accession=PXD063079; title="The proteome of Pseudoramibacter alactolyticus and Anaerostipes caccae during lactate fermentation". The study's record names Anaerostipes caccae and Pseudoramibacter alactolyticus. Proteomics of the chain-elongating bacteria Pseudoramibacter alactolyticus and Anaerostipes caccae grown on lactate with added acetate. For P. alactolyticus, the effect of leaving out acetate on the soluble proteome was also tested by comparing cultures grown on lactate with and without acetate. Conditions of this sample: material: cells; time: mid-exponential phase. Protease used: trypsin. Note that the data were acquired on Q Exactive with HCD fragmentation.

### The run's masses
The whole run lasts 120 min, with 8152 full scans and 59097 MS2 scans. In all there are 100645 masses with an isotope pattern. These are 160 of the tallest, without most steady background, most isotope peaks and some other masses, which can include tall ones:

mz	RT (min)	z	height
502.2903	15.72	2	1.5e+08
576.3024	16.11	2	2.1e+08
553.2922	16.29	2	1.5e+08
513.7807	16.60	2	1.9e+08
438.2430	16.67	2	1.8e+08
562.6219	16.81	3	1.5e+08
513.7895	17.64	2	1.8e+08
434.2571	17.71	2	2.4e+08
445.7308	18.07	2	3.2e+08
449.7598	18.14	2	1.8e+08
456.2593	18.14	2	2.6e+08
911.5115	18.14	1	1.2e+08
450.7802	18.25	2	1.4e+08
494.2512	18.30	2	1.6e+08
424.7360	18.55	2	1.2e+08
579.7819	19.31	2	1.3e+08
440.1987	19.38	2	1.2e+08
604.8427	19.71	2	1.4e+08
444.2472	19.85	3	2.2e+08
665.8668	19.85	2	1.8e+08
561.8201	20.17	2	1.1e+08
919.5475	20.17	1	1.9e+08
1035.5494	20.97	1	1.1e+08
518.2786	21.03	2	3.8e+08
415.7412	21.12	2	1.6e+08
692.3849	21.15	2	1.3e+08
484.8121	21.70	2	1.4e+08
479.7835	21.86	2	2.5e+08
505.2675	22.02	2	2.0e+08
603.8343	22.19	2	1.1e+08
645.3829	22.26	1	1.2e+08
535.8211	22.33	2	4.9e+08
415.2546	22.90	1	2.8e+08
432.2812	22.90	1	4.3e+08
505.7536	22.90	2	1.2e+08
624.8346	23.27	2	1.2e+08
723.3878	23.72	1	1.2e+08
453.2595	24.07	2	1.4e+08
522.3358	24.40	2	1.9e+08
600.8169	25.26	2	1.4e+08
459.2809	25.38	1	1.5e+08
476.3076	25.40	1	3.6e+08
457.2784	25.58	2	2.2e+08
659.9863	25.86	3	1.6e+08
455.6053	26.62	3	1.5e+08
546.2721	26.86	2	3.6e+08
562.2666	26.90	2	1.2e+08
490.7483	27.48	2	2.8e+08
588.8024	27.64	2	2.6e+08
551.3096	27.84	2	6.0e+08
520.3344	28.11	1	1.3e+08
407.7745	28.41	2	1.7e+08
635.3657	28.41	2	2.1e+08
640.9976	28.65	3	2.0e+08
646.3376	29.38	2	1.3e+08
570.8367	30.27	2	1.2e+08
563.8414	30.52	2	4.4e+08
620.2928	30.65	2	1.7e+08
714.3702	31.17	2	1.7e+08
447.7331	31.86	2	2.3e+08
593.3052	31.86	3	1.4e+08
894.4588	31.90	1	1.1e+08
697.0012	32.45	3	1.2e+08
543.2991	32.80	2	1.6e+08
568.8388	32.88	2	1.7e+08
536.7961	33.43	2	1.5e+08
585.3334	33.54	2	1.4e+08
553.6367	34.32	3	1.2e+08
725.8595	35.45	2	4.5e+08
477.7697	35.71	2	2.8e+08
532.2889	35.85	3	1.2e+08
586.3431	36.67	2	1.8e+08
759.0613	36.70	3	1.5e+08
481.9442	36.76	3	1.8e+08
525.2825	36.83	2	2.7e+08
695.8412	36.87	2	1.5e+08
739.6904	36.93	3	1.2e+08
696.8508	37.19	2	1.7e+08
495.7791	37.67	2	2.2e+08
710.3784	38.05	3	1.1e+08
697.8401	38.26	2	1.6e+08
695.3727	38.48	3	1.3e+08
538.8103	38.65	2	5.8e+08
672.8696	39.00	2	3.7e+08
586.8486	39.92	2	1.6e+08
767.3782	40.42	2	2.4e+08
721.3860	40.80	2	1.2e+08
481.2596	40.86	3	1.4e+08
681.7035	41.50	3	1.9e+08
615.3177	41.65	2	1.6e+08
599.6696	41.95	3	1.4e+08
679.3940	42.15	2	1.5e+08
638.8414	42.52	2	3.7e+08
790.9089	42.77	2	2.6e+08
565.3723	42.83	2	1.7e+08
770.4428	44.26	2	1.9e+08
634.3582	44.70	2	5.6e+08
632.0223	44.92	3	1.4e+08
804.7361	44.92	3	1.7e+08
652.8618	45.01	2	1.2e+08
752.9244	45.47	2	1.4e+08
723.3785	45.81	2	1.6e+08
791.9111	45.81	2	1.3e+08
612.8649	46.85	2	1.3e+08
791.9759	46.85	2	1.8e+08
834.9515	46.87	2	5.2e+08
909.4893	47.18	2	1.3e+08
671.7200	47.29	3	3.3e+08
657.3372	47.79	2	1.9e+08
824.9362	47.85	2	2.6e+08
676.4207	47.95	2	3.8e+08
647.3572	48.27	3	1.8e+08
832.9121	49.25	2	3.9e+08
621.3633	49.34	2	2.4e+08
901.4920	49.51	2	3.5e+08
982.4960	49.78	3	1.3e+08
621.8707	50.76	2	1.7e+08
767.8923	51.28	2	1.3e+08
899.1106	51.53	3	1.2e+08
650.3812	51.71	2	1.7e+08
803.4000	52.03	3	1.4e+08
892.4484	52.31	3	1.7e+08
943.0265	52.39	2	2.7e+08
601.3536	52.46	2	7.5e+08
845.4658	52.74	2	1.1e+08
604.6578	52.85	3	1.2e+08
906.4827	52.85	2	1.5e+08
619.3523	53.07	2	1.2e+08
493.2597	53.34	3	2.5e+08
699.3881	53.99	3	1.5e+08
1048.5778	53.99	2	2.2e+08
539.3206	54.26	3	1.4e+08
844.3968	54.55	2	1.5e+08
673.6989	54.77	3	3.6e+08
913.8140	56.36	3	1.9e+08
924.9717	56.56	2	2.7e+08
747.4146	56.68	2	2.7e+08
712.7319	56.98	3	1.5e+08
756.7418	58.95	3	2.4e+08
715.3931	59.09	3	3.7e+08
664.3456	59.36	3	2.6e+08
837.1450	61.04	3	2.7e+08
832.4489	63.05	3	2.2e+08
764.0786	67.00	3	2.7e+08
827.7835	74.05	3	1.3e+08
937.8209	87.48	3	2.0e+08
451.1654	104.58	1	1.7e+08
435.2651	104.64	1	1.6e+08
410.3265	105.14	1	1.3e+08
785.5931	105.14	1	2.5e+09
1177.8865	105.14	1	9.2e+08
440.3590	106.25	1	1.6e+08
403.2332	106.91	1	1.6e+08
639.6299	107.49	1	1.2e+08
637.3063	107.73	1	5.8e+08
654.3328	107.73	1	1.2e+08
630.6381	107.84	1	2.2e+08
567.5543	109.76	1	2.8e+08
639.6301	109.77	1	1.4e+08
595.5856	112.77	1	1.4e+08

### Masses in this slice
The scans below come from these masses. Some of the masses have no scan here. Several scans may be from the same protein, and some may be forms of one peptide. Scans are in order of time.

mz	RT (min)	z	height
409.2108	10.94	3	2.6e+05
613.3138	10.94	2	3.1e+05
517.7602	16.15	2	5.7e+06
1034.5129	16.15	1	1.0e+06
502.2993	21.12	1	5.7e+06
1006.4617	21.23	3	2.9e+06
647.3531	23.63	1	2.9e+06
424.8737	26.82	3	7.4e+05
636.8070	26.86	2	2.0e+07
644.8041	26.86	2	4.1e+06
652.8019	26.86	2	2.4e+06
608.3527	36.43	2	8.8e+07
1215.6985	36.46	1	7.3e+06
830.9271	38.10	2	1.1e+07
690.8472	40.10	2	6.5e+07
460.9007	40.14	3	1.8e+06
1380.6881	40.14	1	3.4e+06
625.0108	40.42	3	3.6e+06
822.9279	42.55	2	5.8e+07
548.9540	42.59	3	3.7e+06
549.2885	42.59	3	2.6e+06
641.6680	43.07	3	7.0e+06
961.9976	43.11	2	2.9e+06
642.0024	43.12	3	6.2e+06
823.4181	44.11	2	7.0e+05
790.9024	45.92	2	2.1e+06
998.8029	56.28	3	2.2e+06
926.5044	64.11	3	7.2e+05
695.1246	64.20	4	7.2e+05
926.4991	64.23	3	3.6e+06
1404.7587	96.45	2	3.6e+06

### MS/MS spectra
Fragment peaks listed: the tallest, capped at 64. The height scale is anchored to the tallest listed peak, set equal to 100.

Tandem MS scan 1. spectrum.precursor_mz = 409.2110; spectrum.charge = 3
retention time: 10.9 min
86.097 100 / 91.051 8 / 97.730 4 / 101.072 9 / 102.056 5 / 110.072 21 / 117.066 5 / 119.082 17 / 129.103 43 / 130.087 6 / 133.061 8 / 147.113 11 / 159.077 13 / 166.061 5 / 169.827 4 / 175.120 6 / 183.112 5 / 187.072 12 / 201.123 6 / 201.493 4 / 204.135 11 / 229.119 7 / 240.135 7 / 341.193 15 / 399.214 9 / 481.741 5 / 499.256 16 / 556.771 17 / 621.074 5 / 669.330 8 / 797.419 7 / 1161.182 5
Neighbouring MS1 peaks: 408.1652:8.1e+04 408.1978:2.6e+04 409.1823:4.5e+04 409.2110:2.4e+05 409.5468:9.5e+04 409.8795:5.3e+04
Call: IDAEKNDVHGK, probability 99%
Peak identities:
86.097  imm. L/I
102.056  imm. E
110.072  imm. H
129.103  y1-H2O
130.087  y1-NH3
147.113  y1
159.077  internal DA-CO
187.072  internal DA
201.123  a2
204.135  y2
229.119  b2
341.193  y3
399.214  y7++
499.256  y9++
556.771  y10++
669.330  y6

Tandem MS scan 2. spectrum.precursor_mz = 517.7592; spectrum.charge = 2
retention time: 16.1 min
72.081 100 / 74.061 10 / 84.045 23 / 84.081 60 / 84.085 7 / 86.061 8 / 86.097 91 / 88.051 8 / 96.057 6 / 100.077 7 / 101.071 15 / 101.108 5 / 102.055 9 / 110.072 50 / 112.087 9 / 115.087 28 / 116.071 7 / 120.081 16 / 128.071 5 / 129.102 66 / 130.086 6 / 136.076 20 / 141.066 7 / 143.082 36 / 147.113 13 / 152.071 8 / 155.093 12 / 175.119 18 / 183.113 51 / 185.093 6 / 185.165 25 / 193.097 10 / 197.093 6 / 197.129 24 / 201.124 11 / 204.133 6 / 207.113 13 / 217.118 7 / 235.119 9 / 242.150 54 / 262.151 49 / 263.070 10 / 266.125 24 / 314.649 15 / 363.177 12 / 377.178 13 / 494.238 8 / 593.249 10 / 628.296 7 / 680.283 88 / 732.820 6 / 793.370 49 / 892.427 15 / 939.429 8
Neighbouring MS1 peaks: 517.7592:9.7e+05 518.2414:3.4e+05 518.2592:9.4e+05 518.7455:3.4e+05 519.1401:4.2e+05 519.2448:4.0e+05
Call: AAVISTDDSR, probability 99%
Peak identities:
72.081  imm. V
74.061  imm. T
86.097  imm. L/I
112.087  imm. R-NH3
115.087  a2
143.082  b2
175.119  y1
183.113  internal IS-H2O
201.124  internal IS
242.150  b3
262.151  y2
377.178  y3
593.249  y5
680.283  y6
793.370  y7
892.427  y8

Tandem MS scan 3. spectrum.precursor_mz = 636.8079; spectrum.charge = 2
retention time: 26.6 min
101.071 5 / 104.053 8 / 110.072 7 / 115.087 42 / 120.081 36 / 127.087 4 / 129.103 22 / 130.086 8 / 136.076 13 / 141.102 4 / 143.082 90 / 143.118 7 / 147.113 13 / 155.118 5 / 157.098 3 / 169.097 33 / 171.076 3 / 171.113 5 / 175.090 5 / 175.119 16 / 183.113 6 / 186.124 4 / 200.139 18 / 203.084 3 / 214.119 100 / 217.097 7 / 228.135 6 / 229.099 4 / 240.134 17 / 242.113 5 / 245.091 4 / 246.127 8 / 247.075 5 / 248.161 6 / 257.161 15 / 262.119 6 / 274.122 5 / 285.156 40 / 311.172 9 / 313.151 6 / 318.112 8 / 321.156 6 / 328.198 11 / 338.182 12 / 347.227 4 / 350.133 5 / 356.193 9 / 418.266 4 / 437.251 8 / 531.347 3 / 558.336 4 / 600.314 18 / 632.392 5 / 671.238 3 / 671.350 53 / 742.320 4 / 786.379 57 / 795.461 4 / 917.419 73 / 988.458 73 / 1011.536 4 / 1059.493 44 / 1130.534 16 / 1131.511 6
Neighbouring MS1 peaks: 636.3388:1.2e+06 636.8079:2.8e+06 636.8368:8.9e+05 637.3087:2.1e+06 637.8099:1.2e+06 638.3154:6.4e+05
Call: AAAAAMDAYVYR, probability 99%
Peak identities:
104.053  imm. M
115.087  a2
136.076  imm. Y
143.082  b2
175.090  internal AM-CO
175.119  y1
186.124  a3
203.084  internal AM
214.119  b3
247.075  internal MD
257.161  a4
274.122  internal AAM
285.156  b4
318.112  internal AMD
321.156  y2-NH3
328.198  a5
338.182  y2
350.133  internal DAY
356.193  b5
437.251  y3
600.314  y4
671.350  y5
786.379  y6
917.419  y7
988.458  y8
1059.493  y9
1130.534  y10
Likely also present: FNNTYTLAVTK, 2+, precursor 636.34. Ions: y1 147.113, y2 248.161, b2 262.119, y3 347.227, y4 418.266, y5 531.347, y7 795.461

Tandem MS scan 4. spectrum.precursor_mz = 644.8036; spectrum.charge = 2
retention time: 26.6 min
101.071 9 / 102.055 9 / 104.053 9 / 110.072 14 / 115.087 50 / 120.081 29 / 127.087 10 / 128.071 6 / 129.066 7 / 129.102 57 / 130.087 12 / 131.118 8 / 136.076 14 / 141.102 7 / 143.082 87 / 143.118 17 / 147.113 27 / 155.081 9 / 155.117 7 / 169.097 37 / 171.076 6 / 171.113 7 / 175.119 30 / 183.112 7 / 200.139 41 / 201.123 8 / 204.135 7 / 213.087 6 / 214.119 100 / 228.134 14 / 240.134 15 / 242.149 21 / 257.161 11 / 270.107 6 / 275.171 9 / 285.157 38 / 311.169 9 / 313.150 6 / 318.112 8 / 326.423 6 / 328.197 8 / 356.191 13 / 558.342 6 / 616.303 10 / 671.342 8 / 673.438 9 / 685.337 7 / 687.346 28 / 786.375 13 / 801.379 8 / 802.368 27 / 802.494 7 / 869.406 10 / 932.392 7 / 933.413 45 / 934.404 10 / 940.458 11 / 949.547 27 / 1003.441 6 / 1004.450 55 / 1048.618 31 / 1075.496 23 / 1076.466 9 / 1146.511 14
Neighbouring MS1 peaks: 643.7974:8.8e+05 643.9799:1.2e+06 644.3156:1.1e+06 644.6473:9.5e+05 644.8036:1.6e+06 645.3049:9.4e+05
Compared with scan 3, this peptide measures about 15.99 Da heavier. The peaks in common include that scan's b2, b3, b4, b5, y1, y5 and y6. Shifted by that mass: that scan's y7 to 933.413, y8 to 1004.450, y9 to 1075.496, y10 to 1146.511.
Call: AAAAAM[Oxidation]DAYVYR, probability 99%
Peak identities:
104.053  imm. M
115.087  a2
136.076  imm. Y
143.082  b2
175.119  y1
214.119  b3
257.161  a4
285.157  b4
328.197  a5
356.191  b5
671.342  y5
786.375  y6
933.413  y7
940.458  y8-CH4SO
1004.450  y8
1075.496  y9
1146.511  y10

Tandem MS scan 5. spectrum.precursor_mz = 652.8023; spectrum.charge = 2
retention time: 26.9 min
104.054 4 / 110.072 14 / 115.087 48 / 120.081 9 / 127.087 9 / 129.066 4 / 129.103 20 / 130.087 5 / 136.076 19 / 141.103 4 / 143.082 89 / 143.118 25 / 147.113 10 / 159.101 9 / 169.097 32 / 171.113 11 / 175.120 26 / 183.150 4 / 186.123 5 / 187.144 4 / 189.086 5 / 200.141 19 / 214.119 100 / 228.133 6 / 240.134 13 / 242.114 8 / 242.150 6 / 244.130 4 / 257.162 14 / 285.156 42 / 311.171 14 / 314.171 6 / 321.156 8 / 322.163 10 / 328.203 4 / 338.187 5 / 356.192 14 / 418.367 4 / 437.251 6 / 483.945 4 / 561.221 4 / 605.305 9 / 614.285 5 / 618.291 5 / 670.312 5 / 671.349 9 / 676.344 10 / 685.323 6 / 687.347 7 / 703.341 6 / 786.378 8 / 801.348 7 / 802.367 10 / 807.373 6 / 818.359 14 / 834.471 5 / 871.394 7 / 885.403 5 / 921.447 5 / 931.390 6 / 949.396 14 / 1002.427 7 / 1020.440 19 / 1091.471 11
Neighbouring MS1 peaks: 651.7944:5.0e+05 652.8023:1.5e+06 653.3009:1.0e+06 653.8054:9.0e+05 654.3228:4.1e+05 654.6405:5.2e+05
Compared with scan 3, this peptide measures about 31.99 Da heavier. Shared peaks include scan 3's b3, b4, b5, y1, y2, y3, y5 and y6. Shifted by that mass: scan 3's y7 to 949.396, y8 to 1020.440, y9 to 1091.471.
Call: AAAAAM[Dioxidation]DAYVYR, probability 70%; alternatively something unlisted, probability 30%
Peak identities:
104.054  imm. M
115.087  a2
136.076  imm. Y
143.082  b2
175.120  y1
186.123  a3
214.119  b3
257.162  a4
285.156  b4
321.156  y2-NH3
338.187  y2
356.192  b5
437.251  y3
671.349  y5
786.378  y6
931.390  y7-H2O
949.396  y7
1002.427  y8-H2O
1020.440  y8
1091.471  y9

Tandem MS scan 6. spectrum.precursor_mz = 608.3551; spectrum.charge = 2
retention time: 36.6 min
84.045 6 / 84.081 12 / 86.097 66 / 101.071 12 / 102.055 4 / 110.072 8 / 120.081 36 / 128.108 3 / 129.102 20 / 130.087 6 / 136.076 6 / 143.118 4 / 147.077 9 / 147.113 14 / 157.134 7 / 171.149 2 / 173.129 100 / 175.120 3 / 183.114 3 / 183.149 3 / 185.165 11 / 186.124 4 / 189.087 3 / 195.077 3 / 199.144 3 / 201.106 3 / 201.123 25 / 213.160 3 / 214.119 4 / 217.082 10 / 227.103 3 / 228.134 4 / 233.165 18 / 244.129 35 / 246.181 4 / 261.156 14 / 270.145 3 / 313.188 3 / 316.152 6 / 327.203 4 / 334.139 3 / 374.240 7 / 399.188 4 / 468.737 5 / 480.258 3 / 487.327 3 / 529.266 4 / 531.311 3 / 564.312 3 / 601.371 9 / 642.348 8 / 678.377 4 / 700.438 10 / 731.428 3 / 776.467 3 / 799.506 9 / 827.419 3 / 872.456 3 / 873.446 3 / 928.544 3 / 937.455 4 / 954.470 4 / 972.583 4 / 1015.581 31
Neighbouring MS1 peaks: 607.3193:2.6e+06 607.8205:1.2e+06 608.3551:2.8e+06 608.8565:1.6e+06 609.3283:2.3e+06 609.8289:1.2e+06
Call: TVSEVVNILNK, probability 99%
Peak identities:
84.045  imm. E-H2O
84.081  imm. K-NH3
86.097  imm. L/I
102.055  imm. E
129.102  y1-H2O
130.087  y1-NH3
147.113  y1
171.149  internal VV-CO
173.129  a2
183.114  b2-H2O
186.124  internal VN-CO
189.087  internal SE-CO
199.144  internal VV
201.123  b2
214.119  internal VN
217.082  internal SE
228.134  internal NI
244.129  y2-NH3
261.156  y2
270.145  b3-H2O
313.188  internal VVN
316.152  internal VSE
327.203  internal VNI
374.240  y3
399.188  b4-H2O
487.327  y4
601.371  y5
700.438  y6
799.506  y7
928.544  y8
1015.581  y9

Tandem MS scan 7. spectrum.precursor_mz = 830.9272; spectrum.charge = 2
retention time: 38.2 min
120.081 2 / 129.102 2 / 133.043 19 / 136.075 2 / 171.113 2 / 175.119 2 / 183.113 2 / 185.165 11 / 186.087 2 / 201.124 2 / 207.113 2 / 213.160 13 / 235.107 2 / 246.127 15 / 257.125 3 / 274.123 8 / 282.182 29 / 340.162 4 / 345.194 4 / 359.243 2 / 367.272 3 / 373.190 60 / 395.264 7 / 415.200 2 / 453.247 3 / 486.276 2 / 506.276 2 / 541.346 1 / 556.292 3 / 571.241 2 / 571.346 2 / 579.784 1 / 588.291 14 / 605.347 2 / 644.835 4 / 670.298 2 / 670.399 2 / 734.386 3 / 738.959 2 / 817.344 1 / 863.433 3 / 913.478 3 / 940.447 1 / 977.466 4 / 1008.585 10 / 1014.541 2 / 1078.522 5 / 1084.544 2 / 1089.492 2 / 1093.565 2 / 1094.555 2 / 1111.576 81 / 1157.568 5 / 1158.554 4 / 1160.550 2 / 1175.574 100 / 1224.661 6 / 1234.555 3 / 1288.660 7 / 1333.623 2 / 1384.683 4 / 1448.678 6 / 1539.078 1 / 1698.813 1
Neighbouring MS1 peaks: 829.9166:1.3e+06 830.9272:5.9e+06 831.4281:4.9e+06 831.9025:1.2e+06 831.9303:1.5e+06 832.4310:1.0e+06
Call: VLC[Carbamidomethyl]IPTNEEVM[Oxidation]IAR, probability 99%
Peak identities:
133.043  imm. C(cam)
175.119  y1
185.165  a2
213.160  b2
246.127  internal LC[Carbamidomethyl]-CO
274.123  internal LC[Carbamidomethyl]
345.194  a3
359.243  y3
373.190  b3
486.276  b4
506.276  y4
541.346  y5-CH4SO
556.292  y10-CH4SO++
571.241  internal PTNEE
579.784  y10-NH3++
588.291  y10++
605.347  y5
644.835  y11++
734.386  y6
863.433  y7
913.478  y8-CH4SO
977.466  y8
1078.522  y9
1111.576  y10-CH4SO
1157.568  y10-H2O
1158.554  y10-NH3
1175.574  y10
1224.661  y11-CH4SO
1288.660  y11
1384.683  y12-CH4SO
1448.678  y12

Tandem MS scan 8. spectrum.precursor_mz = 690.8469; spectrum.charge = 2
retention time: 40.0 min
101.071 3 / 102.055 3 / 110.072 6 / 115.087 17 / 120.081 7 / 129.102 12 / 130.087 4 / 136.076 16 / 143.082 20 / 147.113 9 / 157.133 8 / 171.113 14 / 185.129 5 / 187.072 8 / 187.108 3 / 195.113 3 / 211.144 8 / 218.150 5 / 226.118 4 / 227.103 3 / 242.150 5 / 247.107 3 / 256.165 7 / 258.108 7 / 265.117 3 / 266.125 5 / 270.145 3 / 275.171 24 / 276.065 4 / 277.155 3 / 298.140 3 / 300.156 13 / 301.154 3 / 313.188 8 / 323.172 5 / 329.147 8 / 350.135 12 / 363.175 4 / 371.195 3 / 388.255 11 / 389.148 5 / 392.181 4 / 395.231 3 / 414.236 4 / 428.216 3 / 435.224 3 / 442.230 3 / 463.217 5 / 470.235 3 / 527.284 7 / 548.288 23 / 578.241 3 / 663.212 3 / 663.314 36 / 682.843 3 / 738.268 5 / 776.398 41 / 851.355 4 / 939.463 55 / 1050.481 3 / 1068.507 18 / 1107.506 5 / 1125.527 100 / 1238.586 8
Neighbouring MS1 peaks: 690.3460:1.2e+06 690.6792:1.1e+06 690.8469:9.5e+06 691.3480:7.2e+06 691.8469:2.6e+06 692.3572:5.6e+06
Call: AAIGEYLDC[Carbamidomethyl]IGAK, probability 99%
Peak identities:
102.055  imm. E
115.087  a2
129.102  y1-H2O
130.087  y1-NH3
136.076  imm. Y
143.082  b2
147.113  y1
157.133  internal AI-CO
171.113  internal IG
185.129  internal AI
187.072  internal GE
218.150  y2
242.150  internal AIG
256.165  b3
275.171  y3
276.065  internal DC[Carbamidomethyl]
277.155  internal YL
300.156  internal IGE
313.188  b4
350.135  internal GEY
371.195  internal AIGE
388.255  y4
389.148  internal LDC[Carbamidomethyl]
392.181  internal YLD
414.236  a5
442.230  b5
463.217  internal IGEY
470.235  y8++
548.288  y5
663.314  y6
776.398  y7
939.463  y8
1068.507  y9
1107.506  y10-H2O
1125.527  y10

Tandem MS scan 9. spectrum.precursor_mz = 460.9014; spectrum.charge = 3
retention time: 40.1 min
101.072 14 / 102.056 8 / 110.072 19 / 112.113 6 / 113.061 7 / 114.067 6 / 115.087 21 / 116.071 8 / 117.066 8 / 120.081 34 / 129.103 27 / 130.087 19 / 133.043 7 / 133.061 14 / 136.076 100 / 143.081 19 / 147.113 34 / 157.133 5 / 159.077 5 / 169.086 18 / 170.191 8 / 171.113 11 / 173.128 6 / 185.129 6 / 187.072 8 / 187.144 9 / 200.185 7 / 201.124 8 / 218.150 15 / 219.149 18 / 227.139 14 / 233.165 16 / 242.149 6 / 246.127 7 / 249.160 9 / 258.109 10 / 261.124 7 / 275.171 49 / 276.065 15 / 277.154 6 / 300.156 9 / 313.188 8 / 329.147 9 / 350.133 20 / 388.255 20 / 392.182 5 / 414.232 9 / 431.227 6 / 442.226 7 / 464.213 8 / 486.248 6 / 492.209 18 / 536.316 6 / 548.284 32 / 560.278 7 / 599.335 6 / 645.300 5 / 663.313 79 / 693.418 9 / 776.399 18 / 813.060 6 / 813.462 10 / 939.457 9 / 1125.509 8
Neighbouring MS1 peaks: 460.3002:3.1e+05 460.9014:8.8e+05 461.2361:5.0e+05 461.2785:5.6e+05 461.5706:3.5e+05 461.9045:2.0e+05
The same neutral mass as scan 8, in a different charge state and at about the same time. The peaks in common include that scan's y2, y3, y4, y5, y6, y7, y8 and y10.
Call: AAIGEYLDC[Carbamidomethyl]IGAK, probability 99%
Peak identities:
102.056  imm. E
115.087  a2
129.103  y1-H2O
130.087  y1-NH3
133.043  imm. C(cam)
136.076  imm. Y
143.081  b2
147.113  y1
157.133  internal AI-CO
159.077  internal GE-CO
171.113  internal IG
185.129  internal AI
187.072  internal GE
201.124  y2-NH3
218.150  y2
242.149  internal AIG
249.160  internal YL-CO
275.171  y3
276.065  internal DC[Carbamidomethyl]
277.154  internal YL
300.156  internal IGE
313.188  b4
350.133  internal GEY
388.255  y4
392.182  internal YLD
414.232  a5
442.226  b5
548.284  y5
645.300  y6-H2O
663.313  y6
776.399  y7
939.457  y8
1125.509  y10

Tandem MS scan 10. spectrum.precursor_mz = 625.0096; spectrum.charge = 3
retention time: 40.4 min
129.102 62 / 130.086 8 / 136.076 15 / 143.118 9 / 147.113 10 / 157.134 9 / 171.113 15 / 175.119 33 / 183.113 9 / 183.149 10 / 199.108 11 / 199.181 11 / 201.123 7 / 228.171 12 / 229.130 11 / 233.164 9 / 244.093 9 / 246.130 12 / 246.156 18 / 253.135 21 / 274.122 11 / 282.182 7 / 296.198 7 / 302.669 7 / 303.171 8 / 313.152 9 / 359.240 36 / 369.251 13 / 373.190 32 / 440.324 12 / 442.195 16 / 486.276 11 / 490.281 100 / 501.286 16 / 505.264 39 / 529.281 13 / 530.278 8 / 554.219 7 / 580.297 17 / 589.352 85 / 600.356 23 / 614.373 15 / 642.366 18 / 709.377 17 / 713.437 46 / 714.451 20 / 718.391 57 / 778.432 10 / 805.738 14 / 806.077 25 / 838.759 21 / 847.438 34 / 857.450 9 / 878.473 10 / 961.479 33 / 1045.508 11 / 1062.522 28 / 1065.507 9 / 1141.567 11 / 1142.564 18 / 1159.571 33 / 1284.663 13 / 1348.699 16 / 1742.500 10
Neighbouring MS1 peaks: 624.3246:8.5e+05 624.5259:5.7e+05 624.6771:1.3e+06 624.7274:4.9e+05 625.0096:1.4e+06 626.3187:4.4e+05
Call: VKVLC[Carbamidomethyl]IPTNEEVMIAR at M+1, probability 99%
Peak identities:
171.113  internal PT-CO
175.119  y1
199.108  internal PT
228.171  b2
229.130  y2-NH3
244.093  internal NE
246.156  y2
274.122  internal LC[Carbamidomethyl]
313.152  internal PTN
359.240  y3
373.190  internal VLC[Carbamidomethyl]
440.324  b4
442.195  internal PTNE
486.276  internal VLC[Carbamidomethyl]I
490.281  y4
501.286  internal KVLC[Carbamidomethyl]
580.297  y10++
589.352  y5
600.356  b5
713.437  b6
718.391  y6
847.438  y7
961.479  y8
1045.508  y9-NH3
1062.522  y9
1141.567  y10-H2O
1142.564  y10-NH3
1159.571  y10

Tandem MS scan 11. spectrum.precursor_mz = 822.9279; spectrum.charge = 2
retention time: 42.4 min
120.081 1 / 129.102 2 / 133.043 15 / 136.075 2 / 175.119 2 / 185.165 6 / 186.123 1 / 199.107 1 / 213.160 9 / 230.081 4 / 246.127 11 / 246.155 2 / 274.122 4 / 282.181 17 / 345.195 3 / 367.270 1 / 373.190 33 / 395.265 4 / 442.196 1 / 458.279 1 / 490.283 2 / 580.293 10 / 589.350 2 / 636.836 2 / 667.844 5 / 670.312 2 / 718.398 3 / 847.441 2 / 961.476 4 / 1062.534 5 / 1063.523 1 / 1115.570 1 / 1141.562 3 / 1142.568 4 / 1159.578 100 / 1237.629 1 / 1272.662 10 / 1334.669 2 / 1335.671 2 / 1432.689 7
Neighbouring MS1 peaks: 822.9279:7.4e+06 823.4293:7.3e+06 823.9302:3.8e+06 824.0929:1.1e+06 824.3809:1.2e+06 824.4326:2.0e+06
Against scan 7, the neutral mass is about 16.00 Da lighter. Recurring here: that scan's b2, b3 and y1. Shifted by that mass: scan 7's y4 to 490.283, y5 to 589.350, y6 to 718.398, y7 to 847.441, y8 to 961.476.
Call: VLC[Carbamidomethyl]IPTNEEVMIAR, probability 99%
Peak identities:
133.043  imm. C(cam)
175.119  y1
185.165  a2
199.107  internal PT
213.160  b2
246.127  internal LC[Carbamidomethyl]-CO
246.155  y2
274.122  internal LC[Carbamidomethyl]
345.195  a3
373.190  b3
442.196  internal PTNE
490.283  y4
580.293  y10++
589.350  y5
636.836  y11++
718.398  y6
847.441  y7
961.476  y8
1062.534  y9
1141.562  y10-H2O
1159.578  y10
1272.662  y11
1432.689  y12

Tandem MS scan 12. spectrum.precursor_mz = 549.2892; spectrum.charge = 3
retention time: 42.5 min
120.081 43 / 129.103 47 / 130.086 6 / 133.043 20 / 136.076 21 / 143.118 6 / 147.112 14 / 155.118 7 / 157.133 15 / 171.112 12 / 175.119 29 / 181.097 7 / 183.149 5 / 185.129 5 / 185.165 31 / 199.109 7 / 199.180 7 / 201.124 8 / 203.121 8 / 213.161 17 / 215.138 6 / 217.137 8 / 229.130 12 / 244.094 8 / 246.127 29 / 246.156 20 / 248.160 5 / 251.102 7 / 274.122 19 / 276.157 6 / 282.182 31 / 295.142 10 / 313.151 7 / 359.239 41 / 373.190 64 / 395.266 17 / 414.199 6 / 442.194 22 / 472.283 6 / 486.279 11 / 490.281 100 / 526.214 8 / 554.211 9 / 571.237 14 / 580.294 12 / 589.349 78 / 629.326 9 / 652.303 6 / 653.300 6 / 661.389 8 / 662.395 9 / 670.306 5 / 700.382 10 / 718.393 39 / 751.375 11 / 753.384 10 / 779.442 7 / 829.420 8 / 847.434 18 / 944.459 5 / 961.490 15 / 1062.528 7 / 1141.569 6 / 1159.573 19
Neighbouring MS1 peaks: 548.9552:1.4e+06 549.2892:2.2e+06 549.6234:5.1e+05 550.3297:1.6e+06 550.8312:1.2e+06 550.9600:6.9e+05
Call: VLC[Carbamidomethyl]IPTNEEVMIAR at M+1, probability 99%
Peak identities:
133.043  imm. C(cam)
157.133  internal IA-CO
171.112  internal PT-CO
175.119  y1
181.097  internal PT-H2O
185.129  internal IA
185.165  a2
199.109  internal PT
213.161  b2
229.130  y2-NH3
244.094  internal NE
246.127  internal LC[Carbamidomethyl]-CO
246.156  y2
274.122  internal LC[Carbamidomethyl]
295.142  internal PTN-H2O
313.151  internal PTN
359.239  y3
373.190  b3
442.194  internal PTNE
486.279  b4
490.281  y4
571.237  internal PTNEE
580.294  y10++
589.349  y5
670.306  internal PTNEEV
700.382  y6-H2O
718.393  y6
829.420  y7-H2O
847.434  y7
944.459  y8-NH3
1062.528  y9
1141.569  y10-H2O
1159.573  y10

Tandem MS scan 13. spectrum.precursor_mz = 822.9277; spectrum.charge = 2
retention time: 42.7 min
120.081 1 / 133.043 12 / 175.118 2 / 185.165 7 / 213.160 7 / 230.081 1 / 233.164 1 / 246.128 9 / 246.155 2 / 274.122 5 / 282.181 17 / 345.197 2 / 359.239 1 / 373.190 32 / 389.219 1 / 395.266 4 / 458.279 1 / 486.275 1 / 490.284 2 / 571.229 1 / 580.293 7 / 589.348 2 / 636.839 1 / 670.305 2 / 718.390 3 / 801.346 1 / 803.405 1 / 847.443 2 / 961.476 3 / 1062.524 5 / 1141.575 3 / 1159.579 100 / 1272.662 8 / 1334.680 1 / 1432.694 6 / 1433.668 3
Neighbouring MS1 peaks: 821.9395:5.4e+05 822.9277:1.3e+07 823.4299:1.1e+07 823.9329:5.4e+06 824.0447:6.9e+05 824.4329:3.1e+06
The same precursor as scan 11 and at about the same time. The peaks in common include that scan's y7, y8, y9, y10, y10++, y11, y11++ and y12.
Call: VLC[Carbamidomethyl]IPTNEEVMIAR, probability 99%
Peak identities:
133.043  imm. C(cam)
175.118  y1
185.165  a2
213.160  b2
246.128  internal LC[Carbamidomethyl]-CO
246.155  y2
274.122  internal LC[Carbamidomethyl]
345.197  a3
359.239  y3
373.190  b3
458.279  a4
486.275  b4
490.284  y4
580.293  y10++
589.348  y5
636.839  y11++
670.305  internal PTNEEV
718.390  y6
847.443  y7
961.476  y8
1062.524  y9
1141.575  y10-H2O
1159.579  y10
1272.662  y11
1432.694  y12

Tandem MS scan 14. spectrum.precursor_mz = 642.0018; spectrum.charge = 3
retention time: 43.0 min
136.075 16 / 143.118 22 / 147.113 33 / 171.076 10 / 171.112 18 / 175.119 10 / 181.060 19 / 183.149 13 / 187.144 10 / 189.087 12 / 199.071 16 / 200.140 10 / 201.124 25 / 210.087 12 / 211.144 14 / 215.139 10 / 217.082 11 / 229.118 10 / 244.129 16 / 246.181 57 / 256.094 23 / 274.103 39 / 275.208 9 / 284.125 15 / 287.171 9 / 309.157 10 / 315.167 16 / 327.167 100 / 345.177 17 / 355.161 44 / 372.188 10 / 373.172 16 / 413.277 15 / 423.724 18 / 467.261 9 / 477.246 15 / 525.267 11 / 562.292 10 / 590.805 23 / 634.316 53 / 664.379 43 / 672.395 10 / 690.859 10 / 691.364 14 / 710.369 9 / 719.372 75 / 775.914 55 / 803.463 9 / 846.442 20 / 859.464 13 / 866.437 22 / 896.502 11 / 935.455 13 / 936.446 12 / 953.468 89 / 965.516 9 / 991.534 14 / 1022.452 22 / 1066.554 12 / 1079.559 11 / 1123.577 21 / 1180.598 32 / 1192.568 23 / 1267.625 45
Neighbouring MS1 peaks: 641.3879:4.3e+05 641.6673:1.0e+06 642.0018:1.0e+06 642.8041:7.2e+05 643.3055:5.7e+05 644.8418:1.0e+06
Call: ESGVLGLSGGISSDFRDVK at M+1, probability 99%
Peak identities:
143.118  internal LG-CO
147.113  y1
171.112  internal LG
189.087  a2
199.071  b2-H2O
201.124  internal LS
217.082  b2
244.129  internal SGV
246.181  y2
256.094  b3-H2O
274.103  b3
315.167  internal GLSG
345.177  a4
355.161  b4-H2O
373.172  b4
525.267  b6-H2O
562.292  y10++
590.805  y11++
634.316  y12++
664.379  y5
690.859  y13++
691.364  y13++ 13C
710.369  y14-H2O++
719.372  y14++
775.914  y15++
866.437  y7
935.455  y8-H2O
936.446  y8-NH3
953.468  y8
1066.554  y9
1123.577  y10
1180.598  y11
1267.625  y12

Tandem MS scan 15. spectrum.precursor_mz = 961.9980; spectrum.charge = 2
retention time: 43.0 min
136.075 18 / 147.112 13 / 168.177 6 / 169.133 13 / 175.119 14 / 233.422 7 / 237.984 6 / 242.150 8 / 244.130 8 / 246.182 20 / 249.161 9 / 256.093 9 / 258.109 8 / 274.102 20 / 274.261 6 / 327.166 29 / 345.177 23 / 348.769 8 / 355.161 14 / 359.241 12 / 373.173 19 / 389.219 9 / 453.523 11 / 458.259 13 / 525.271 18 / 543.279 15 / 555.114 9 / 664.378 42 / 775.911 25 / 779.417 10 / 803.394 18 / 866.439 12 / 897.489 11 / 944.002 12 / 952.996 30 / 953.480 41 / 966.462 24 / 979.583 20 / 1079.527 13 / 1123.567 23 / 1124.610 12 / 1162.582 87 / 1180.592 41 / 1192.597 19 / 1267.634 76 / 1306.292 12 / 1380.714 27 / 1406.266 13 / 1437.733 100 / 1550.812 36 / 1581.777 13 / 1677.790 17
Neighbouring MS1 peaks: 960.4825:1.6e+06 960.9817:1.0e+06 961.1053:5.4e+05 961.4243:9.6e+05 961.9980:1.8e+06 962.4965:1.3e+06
Call: ESGVLGLSGGISSDFRDVK, probability 99%
Peak identities:
147.112  y1
244.130  internal SGV
246.182  y2
256.093  b3-H2O
274.102  b3
345.177  a4
355.161  b4-H2O
373.173  b4
525.271  b6-H2O
543.279  b6
664.378  y5
775.911  y15++
779.417  y6
866.439  y7
897.489  y18++
952.996  prec-H2O++
953.480  y8
1123.567  y10
1162.582  y11-H2O
1180.592  y11
1267.634  y12
1380.714  y13
1437.733  y14
1550.812  y15
1677.790  b17

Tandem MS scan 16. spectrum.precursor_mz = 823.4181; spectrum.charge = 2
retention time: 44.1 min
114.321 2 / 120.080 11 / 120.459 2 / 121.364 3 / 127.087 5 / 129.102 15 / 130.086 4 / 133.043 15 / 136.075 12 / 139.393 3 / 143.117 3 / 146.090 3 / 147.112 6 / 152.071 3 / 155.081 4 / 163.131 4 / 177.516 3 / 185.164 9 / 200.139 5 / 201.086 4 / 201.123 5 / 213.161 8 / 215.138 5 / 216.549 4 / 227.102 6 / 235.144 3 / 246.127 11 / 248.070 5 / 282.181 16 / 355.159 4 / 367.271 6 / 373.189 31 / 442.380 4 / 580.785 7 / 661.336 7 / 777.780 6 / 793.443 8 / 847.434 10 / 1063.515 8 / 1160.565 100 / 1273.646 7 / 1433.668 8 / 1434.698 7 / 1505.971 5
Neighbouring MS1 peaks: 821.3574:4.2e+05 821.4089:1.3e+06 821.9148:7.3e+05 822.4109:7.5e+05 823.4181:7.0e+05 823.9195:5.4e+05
Compared with scan 11, the neutral mass is about 0.98 Da heavier. Recurring here: that scan's b2, b3 and y7. Moved by the same mass, divided by the ion's charge: scan 11's y9 to 1063.515, y10 to 1160.565, y10++ to 580.785, y11 to 1273.646, y12 to 1433.668.
Call: VLC[Carbamidomethyl]IPTN[Deamidated]EEVMIAR, probability 80%; alternatively something unlisted, probability 20%
Peak identities:
133.043  imm. C(cam)
185.164  a2
213.161  b2
373.189  b3
580.785  y10++
847.434  y7
1063.515  y9
1160.565  y10
1273.646  y11
1433.668  y12

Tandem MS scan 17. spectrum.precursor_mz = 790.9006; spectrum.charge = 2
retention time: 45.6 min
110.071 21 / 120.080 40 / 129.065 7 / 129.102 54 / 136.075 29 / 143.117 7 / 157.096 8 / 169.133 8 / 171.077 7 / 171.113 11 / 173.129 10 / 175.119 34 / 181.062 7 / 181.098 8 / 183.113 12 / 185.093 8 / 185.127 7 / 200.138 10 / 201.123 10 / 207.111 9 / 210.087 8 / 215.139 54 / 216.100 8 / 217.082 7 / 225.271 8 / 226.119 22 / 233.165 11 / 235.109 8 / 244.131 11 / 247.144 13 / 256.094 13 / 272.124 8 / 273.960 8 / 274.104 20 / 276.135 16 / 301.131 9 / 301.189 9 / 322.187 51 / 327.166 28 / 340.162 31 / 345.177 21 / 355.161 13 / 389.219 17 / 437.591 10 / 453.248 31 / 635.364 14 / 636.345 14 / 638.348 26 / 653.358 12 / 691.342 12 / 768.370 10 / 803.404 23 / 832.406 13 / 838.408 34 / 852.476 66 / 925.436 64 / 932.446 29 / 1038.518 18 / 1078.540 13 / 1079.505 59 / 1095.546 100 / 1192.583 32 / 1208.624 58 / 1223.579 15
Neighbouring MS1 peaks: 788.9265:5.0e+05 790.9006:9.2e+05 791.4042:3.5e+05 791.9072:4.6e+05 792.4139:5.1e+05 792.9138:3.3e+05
Against scan 15, this peptide measures about 342.19 Da lighter. The peaks in common include that scan's b3. Moved by the same mass: scan 15's y5 to 322.187 (y2 here), y11 to 838.408 (y8 here), y12 to 925.436 (y9 here), y13 to 1038.518 (y10 here), y14 to 1095.546 (y11 here).
Call: ESGVLGLSGGISSDFR, probability 99%
Peak identities:
120.080  imm. F
175.119  y1
217.082  b2
226.119  internal SGV-H2O
244.131  internal SGV
256.094  b3-H2O
274.104  b3
322.187  y2
345.177  internal GISS
355.161  b4-H2O
638.348  b7-H2O
838.408  y8
925.436  y9
1038.518  y10
1095.546  y11
1208.624  y12

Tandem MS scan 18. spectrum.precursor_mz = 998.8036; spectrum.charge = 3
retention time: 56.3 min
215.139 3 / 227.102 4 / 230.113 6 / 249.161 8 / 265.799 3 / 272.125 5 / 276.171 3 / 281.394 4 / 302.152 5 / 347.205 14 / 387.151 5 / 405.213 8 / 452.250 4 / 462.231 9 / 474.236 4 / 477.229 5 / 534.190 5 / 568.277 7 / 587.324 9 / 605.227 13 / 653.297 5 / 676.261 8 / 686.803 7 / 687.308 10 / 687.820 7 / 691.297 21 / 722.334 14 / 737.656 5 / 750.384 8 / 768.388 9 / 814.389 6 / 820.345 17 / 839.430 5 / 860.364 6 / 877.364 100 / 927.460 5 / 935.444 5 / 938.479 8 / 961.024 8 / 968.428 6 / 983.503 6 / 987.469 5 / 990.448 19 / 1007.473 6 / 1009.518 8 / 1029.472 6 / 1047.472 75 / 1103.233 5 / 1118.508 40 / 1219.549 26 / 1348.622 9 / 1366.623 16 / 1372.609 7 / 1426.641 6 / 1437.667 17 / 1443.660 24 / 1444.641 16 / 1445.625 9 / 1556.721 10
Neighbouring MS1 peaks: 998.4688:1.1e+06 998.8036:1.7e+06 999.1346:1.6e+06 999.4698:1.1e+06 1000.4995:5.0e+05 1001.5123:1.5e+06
Call: YIGAYTVAM[Oxidation]N[Deamidated]GVDAIAFTAGLGENDDATR at M+1, probability 90%
Peak identities:
230.113  internal TAG
249.161  a2
272.125  internal N[Deamidated]GV
347.205  y3
387.151  internal N[Deamidated]GVD
405.213  b4
462.231  y4
568.277  b5
691.297  y6
750.384  b7-H2O
768.388  b7
820.345  y7
839.430  b8
877.364  y8
990.448  y9
1047.472  y10
1118.508  y11
1219.549  y12
1348.622  y13-H2O
1366.623  y13
1372.609  b13
1437.667  y14
1556.721  b15

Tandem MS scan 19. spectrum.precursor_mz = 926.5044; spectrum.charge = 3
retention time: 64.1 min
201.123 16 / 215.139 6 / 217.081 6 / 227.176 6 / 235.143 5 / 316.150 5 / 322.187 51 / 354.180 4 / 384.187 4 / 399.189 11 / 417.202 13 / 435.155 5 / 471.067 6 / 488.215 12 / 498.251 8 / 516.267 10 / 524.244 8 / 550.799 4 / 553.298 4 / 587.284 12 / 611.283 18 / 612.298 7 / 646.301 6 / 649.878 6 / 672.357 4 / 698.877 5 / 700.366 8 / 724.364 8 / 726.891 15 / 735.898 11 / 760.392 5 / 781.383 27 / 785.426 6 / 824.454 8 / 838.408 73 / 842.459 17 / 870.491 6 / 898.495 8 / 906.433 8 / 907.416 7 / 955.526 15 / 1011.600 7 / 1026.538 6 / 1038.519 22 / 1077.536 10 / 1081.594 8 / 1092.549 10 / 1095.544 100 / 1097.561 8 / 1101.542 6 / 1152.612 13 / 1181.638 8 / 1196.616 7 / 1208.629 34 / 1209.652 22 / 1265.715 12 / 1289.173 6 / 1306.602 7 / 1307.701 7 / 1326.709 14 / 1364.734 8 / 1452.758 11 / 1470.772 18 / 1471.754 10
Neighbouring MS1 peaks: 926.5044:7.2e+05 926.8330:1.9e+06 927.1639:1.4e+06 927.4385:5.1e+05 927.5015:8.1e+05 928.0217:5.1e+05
Relative to scan 17, this peptide measures about 1196.70 Da heavier. Recurring here: scan 17's y2, y8, y10, y11 and y12.
Call: TVSEVVNILNKESGVLGLSGGISSDFR, probability 90%
Peak identities:
201.123  b2
217.081  internal SE
227.176  internal IL
316.150  internal VSE
322.187  y2
399.189  b4-H2O
417.202  b4
498.251  b5-H2O
516.267  b5
524.244  y4
611.283  y5
698.877  b13-NH3++
724.364  y6
726.891  b14-H2O++
735.898  b14++
781.383  y7
785.426  b15++
824.454  b8-H2O
838.408  y8
842.459  b8
870.491  b17++
907.416  y9-H2O
1038.519  y10
1077.536  y11-H2O
1095.544  y11
1208.629  y12
1289.173  y25++
1307.701  y13
1326.709  b12
1364.734  y14
1452.758  b14-H2O
1470.772  b14

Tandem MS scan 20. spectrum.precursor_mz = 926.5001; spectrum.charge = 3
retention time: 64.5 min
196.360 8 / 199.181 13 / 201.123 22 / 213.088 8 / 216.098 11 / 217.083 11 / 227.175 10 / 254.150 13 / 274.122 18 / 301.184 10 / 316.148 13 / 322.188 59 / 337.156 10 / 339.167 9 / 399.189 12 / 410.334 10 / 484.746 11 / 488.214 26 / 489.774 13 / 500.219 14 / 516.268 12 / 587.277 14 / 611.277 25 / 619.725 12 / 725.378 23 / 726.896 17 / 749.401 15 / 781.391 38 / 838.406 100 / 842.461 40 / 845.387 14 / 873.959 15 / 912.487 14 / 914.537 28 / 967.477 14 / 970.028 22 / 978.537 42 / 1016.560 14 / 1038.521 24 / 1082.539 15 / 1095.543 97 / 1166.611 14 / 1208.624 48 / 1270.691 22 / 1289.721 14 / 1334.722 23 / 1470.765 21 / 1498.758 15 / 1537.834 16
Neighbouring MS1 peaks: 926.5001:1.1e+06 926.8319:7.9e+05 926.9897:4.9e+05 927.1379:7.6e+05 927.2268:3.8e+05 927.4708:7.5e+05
The same precursor as scan 19 and at about the same time. The peaks in common include scan 19's b14, y2, y5, y7, y8, y10, y11 and y12.
Call: TVSEVVNILNKESGVLGLSGGISSDFR, probability 90%
Peak identities:
199.181  internal IL-CO
201.123  b2
217.083  internal SE
227.175  internal IL
316.148  internal VSE
322.188  y2
399.189  b4-H2O
516.268  b5
611.277  y5
726.896  b14-H2O++
781.391  y7
838.406  y8
842.461  b8
1038.521  y10
1095.543  y11
1208.624  y12
1470.765  b14

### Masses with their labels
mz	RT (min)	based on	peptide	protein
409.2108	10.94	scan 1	IDAEKNDVHGK	ackA
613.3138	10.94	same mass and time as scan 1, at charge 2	IDAEKNDVHGK	ackA
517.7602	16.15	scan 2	AAVISTDDSR	ackA
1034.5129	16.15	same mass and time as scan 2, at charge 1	AAVISTDDSR	ackA
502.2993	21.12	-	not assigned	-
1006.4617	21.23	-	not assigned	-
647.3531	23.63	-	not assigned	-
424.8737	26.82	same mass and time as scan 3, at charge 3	AAAAAMDAYVYR	ackA
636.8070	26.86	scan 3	AAAAAMDAYVYR	ackA
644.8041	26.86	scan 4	AAAAAM[Oxidation]DAYVYR	ackA
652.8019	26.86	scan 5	AAAAAM[Dioxidation]DAYVYR (uncertain)	ackA, if the peptide is right
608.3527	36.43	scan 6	TVSEVVNILNK	ackA
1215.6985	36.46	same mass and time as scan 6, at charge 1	TVSEVVNILNK	ackA
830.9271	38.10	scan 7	VLC[Carbamidomethyl]IPTNEEVM[Oxidation]IAR	ackA
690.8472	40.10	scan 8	AAIGEYLDC[Carbamidomethyl]IGAK	ackA
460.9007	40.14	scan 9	AAIGEYLDC[Carbamidomethyl]IGAK	ackA
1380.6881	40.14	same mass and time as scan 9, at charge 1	AAIGEYLDC[Carbamidomethyl]IGAK	ackA
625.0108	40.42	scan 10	VKVLC[Carbamidomethyl]IPTNEEVMIAR at M+1	ackA
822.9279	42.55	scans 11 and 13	VLC[Carbamidomethyl]IPTNEEVMIAR	ackA
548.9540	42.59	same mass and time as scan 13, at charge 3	VLC[Carbamidomethyl]IPTNEEVMIAR	ackA
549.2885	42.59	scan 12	VLC[Carbamidomethyl]IPTNEEVMIAR at M+1	ackA
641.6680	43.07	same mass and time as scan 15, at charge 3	ESGVLGLSGGISSDFRDVK	ackA
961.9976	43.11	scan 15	ESGVLGLSGGISSDFRDVK	ackA
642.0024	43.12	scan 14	ESGVLGLSGGISSDFRDVK at M+1	ackA
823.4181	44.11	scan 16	VLC[Carbamidomethyl]IPTN[Deamidated]EEVMIAR (uncertain)	ackA, if the peptide is right
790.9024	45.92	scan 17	ESGVLGLSGGISSDFR	ackA
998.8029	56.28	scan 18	YIGAYTVAM[Oxidation]N[Deamidated]GVDAIAFTAGLGENDDATR at M+1	ackA
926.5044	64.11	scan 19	TVSEVVNILNKESGVLGLSGGISSDFR	ackA
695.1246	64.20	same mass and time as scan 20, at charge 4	TVSEVVNILNKESGVLGLSGGISSDFR	ackA
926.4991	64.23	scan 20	TVSEVVNILNKESGVLGLSGGISSDFR	ackA
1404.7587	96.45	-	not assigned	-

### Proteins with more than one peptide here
- Scans 1, 2, 3, 4, 6, 7, 8, 9, 10, 11, 12, 13, 14, 15, 17, 18, 19 and 20: 11 peptides of Acetate kinase (ackA, B0M9X0, Anaerostipes caccae). These scans cover residues 261-290, 299-310 and 314-392 of its 399 residues. Scans 5 and 16 may belong here too.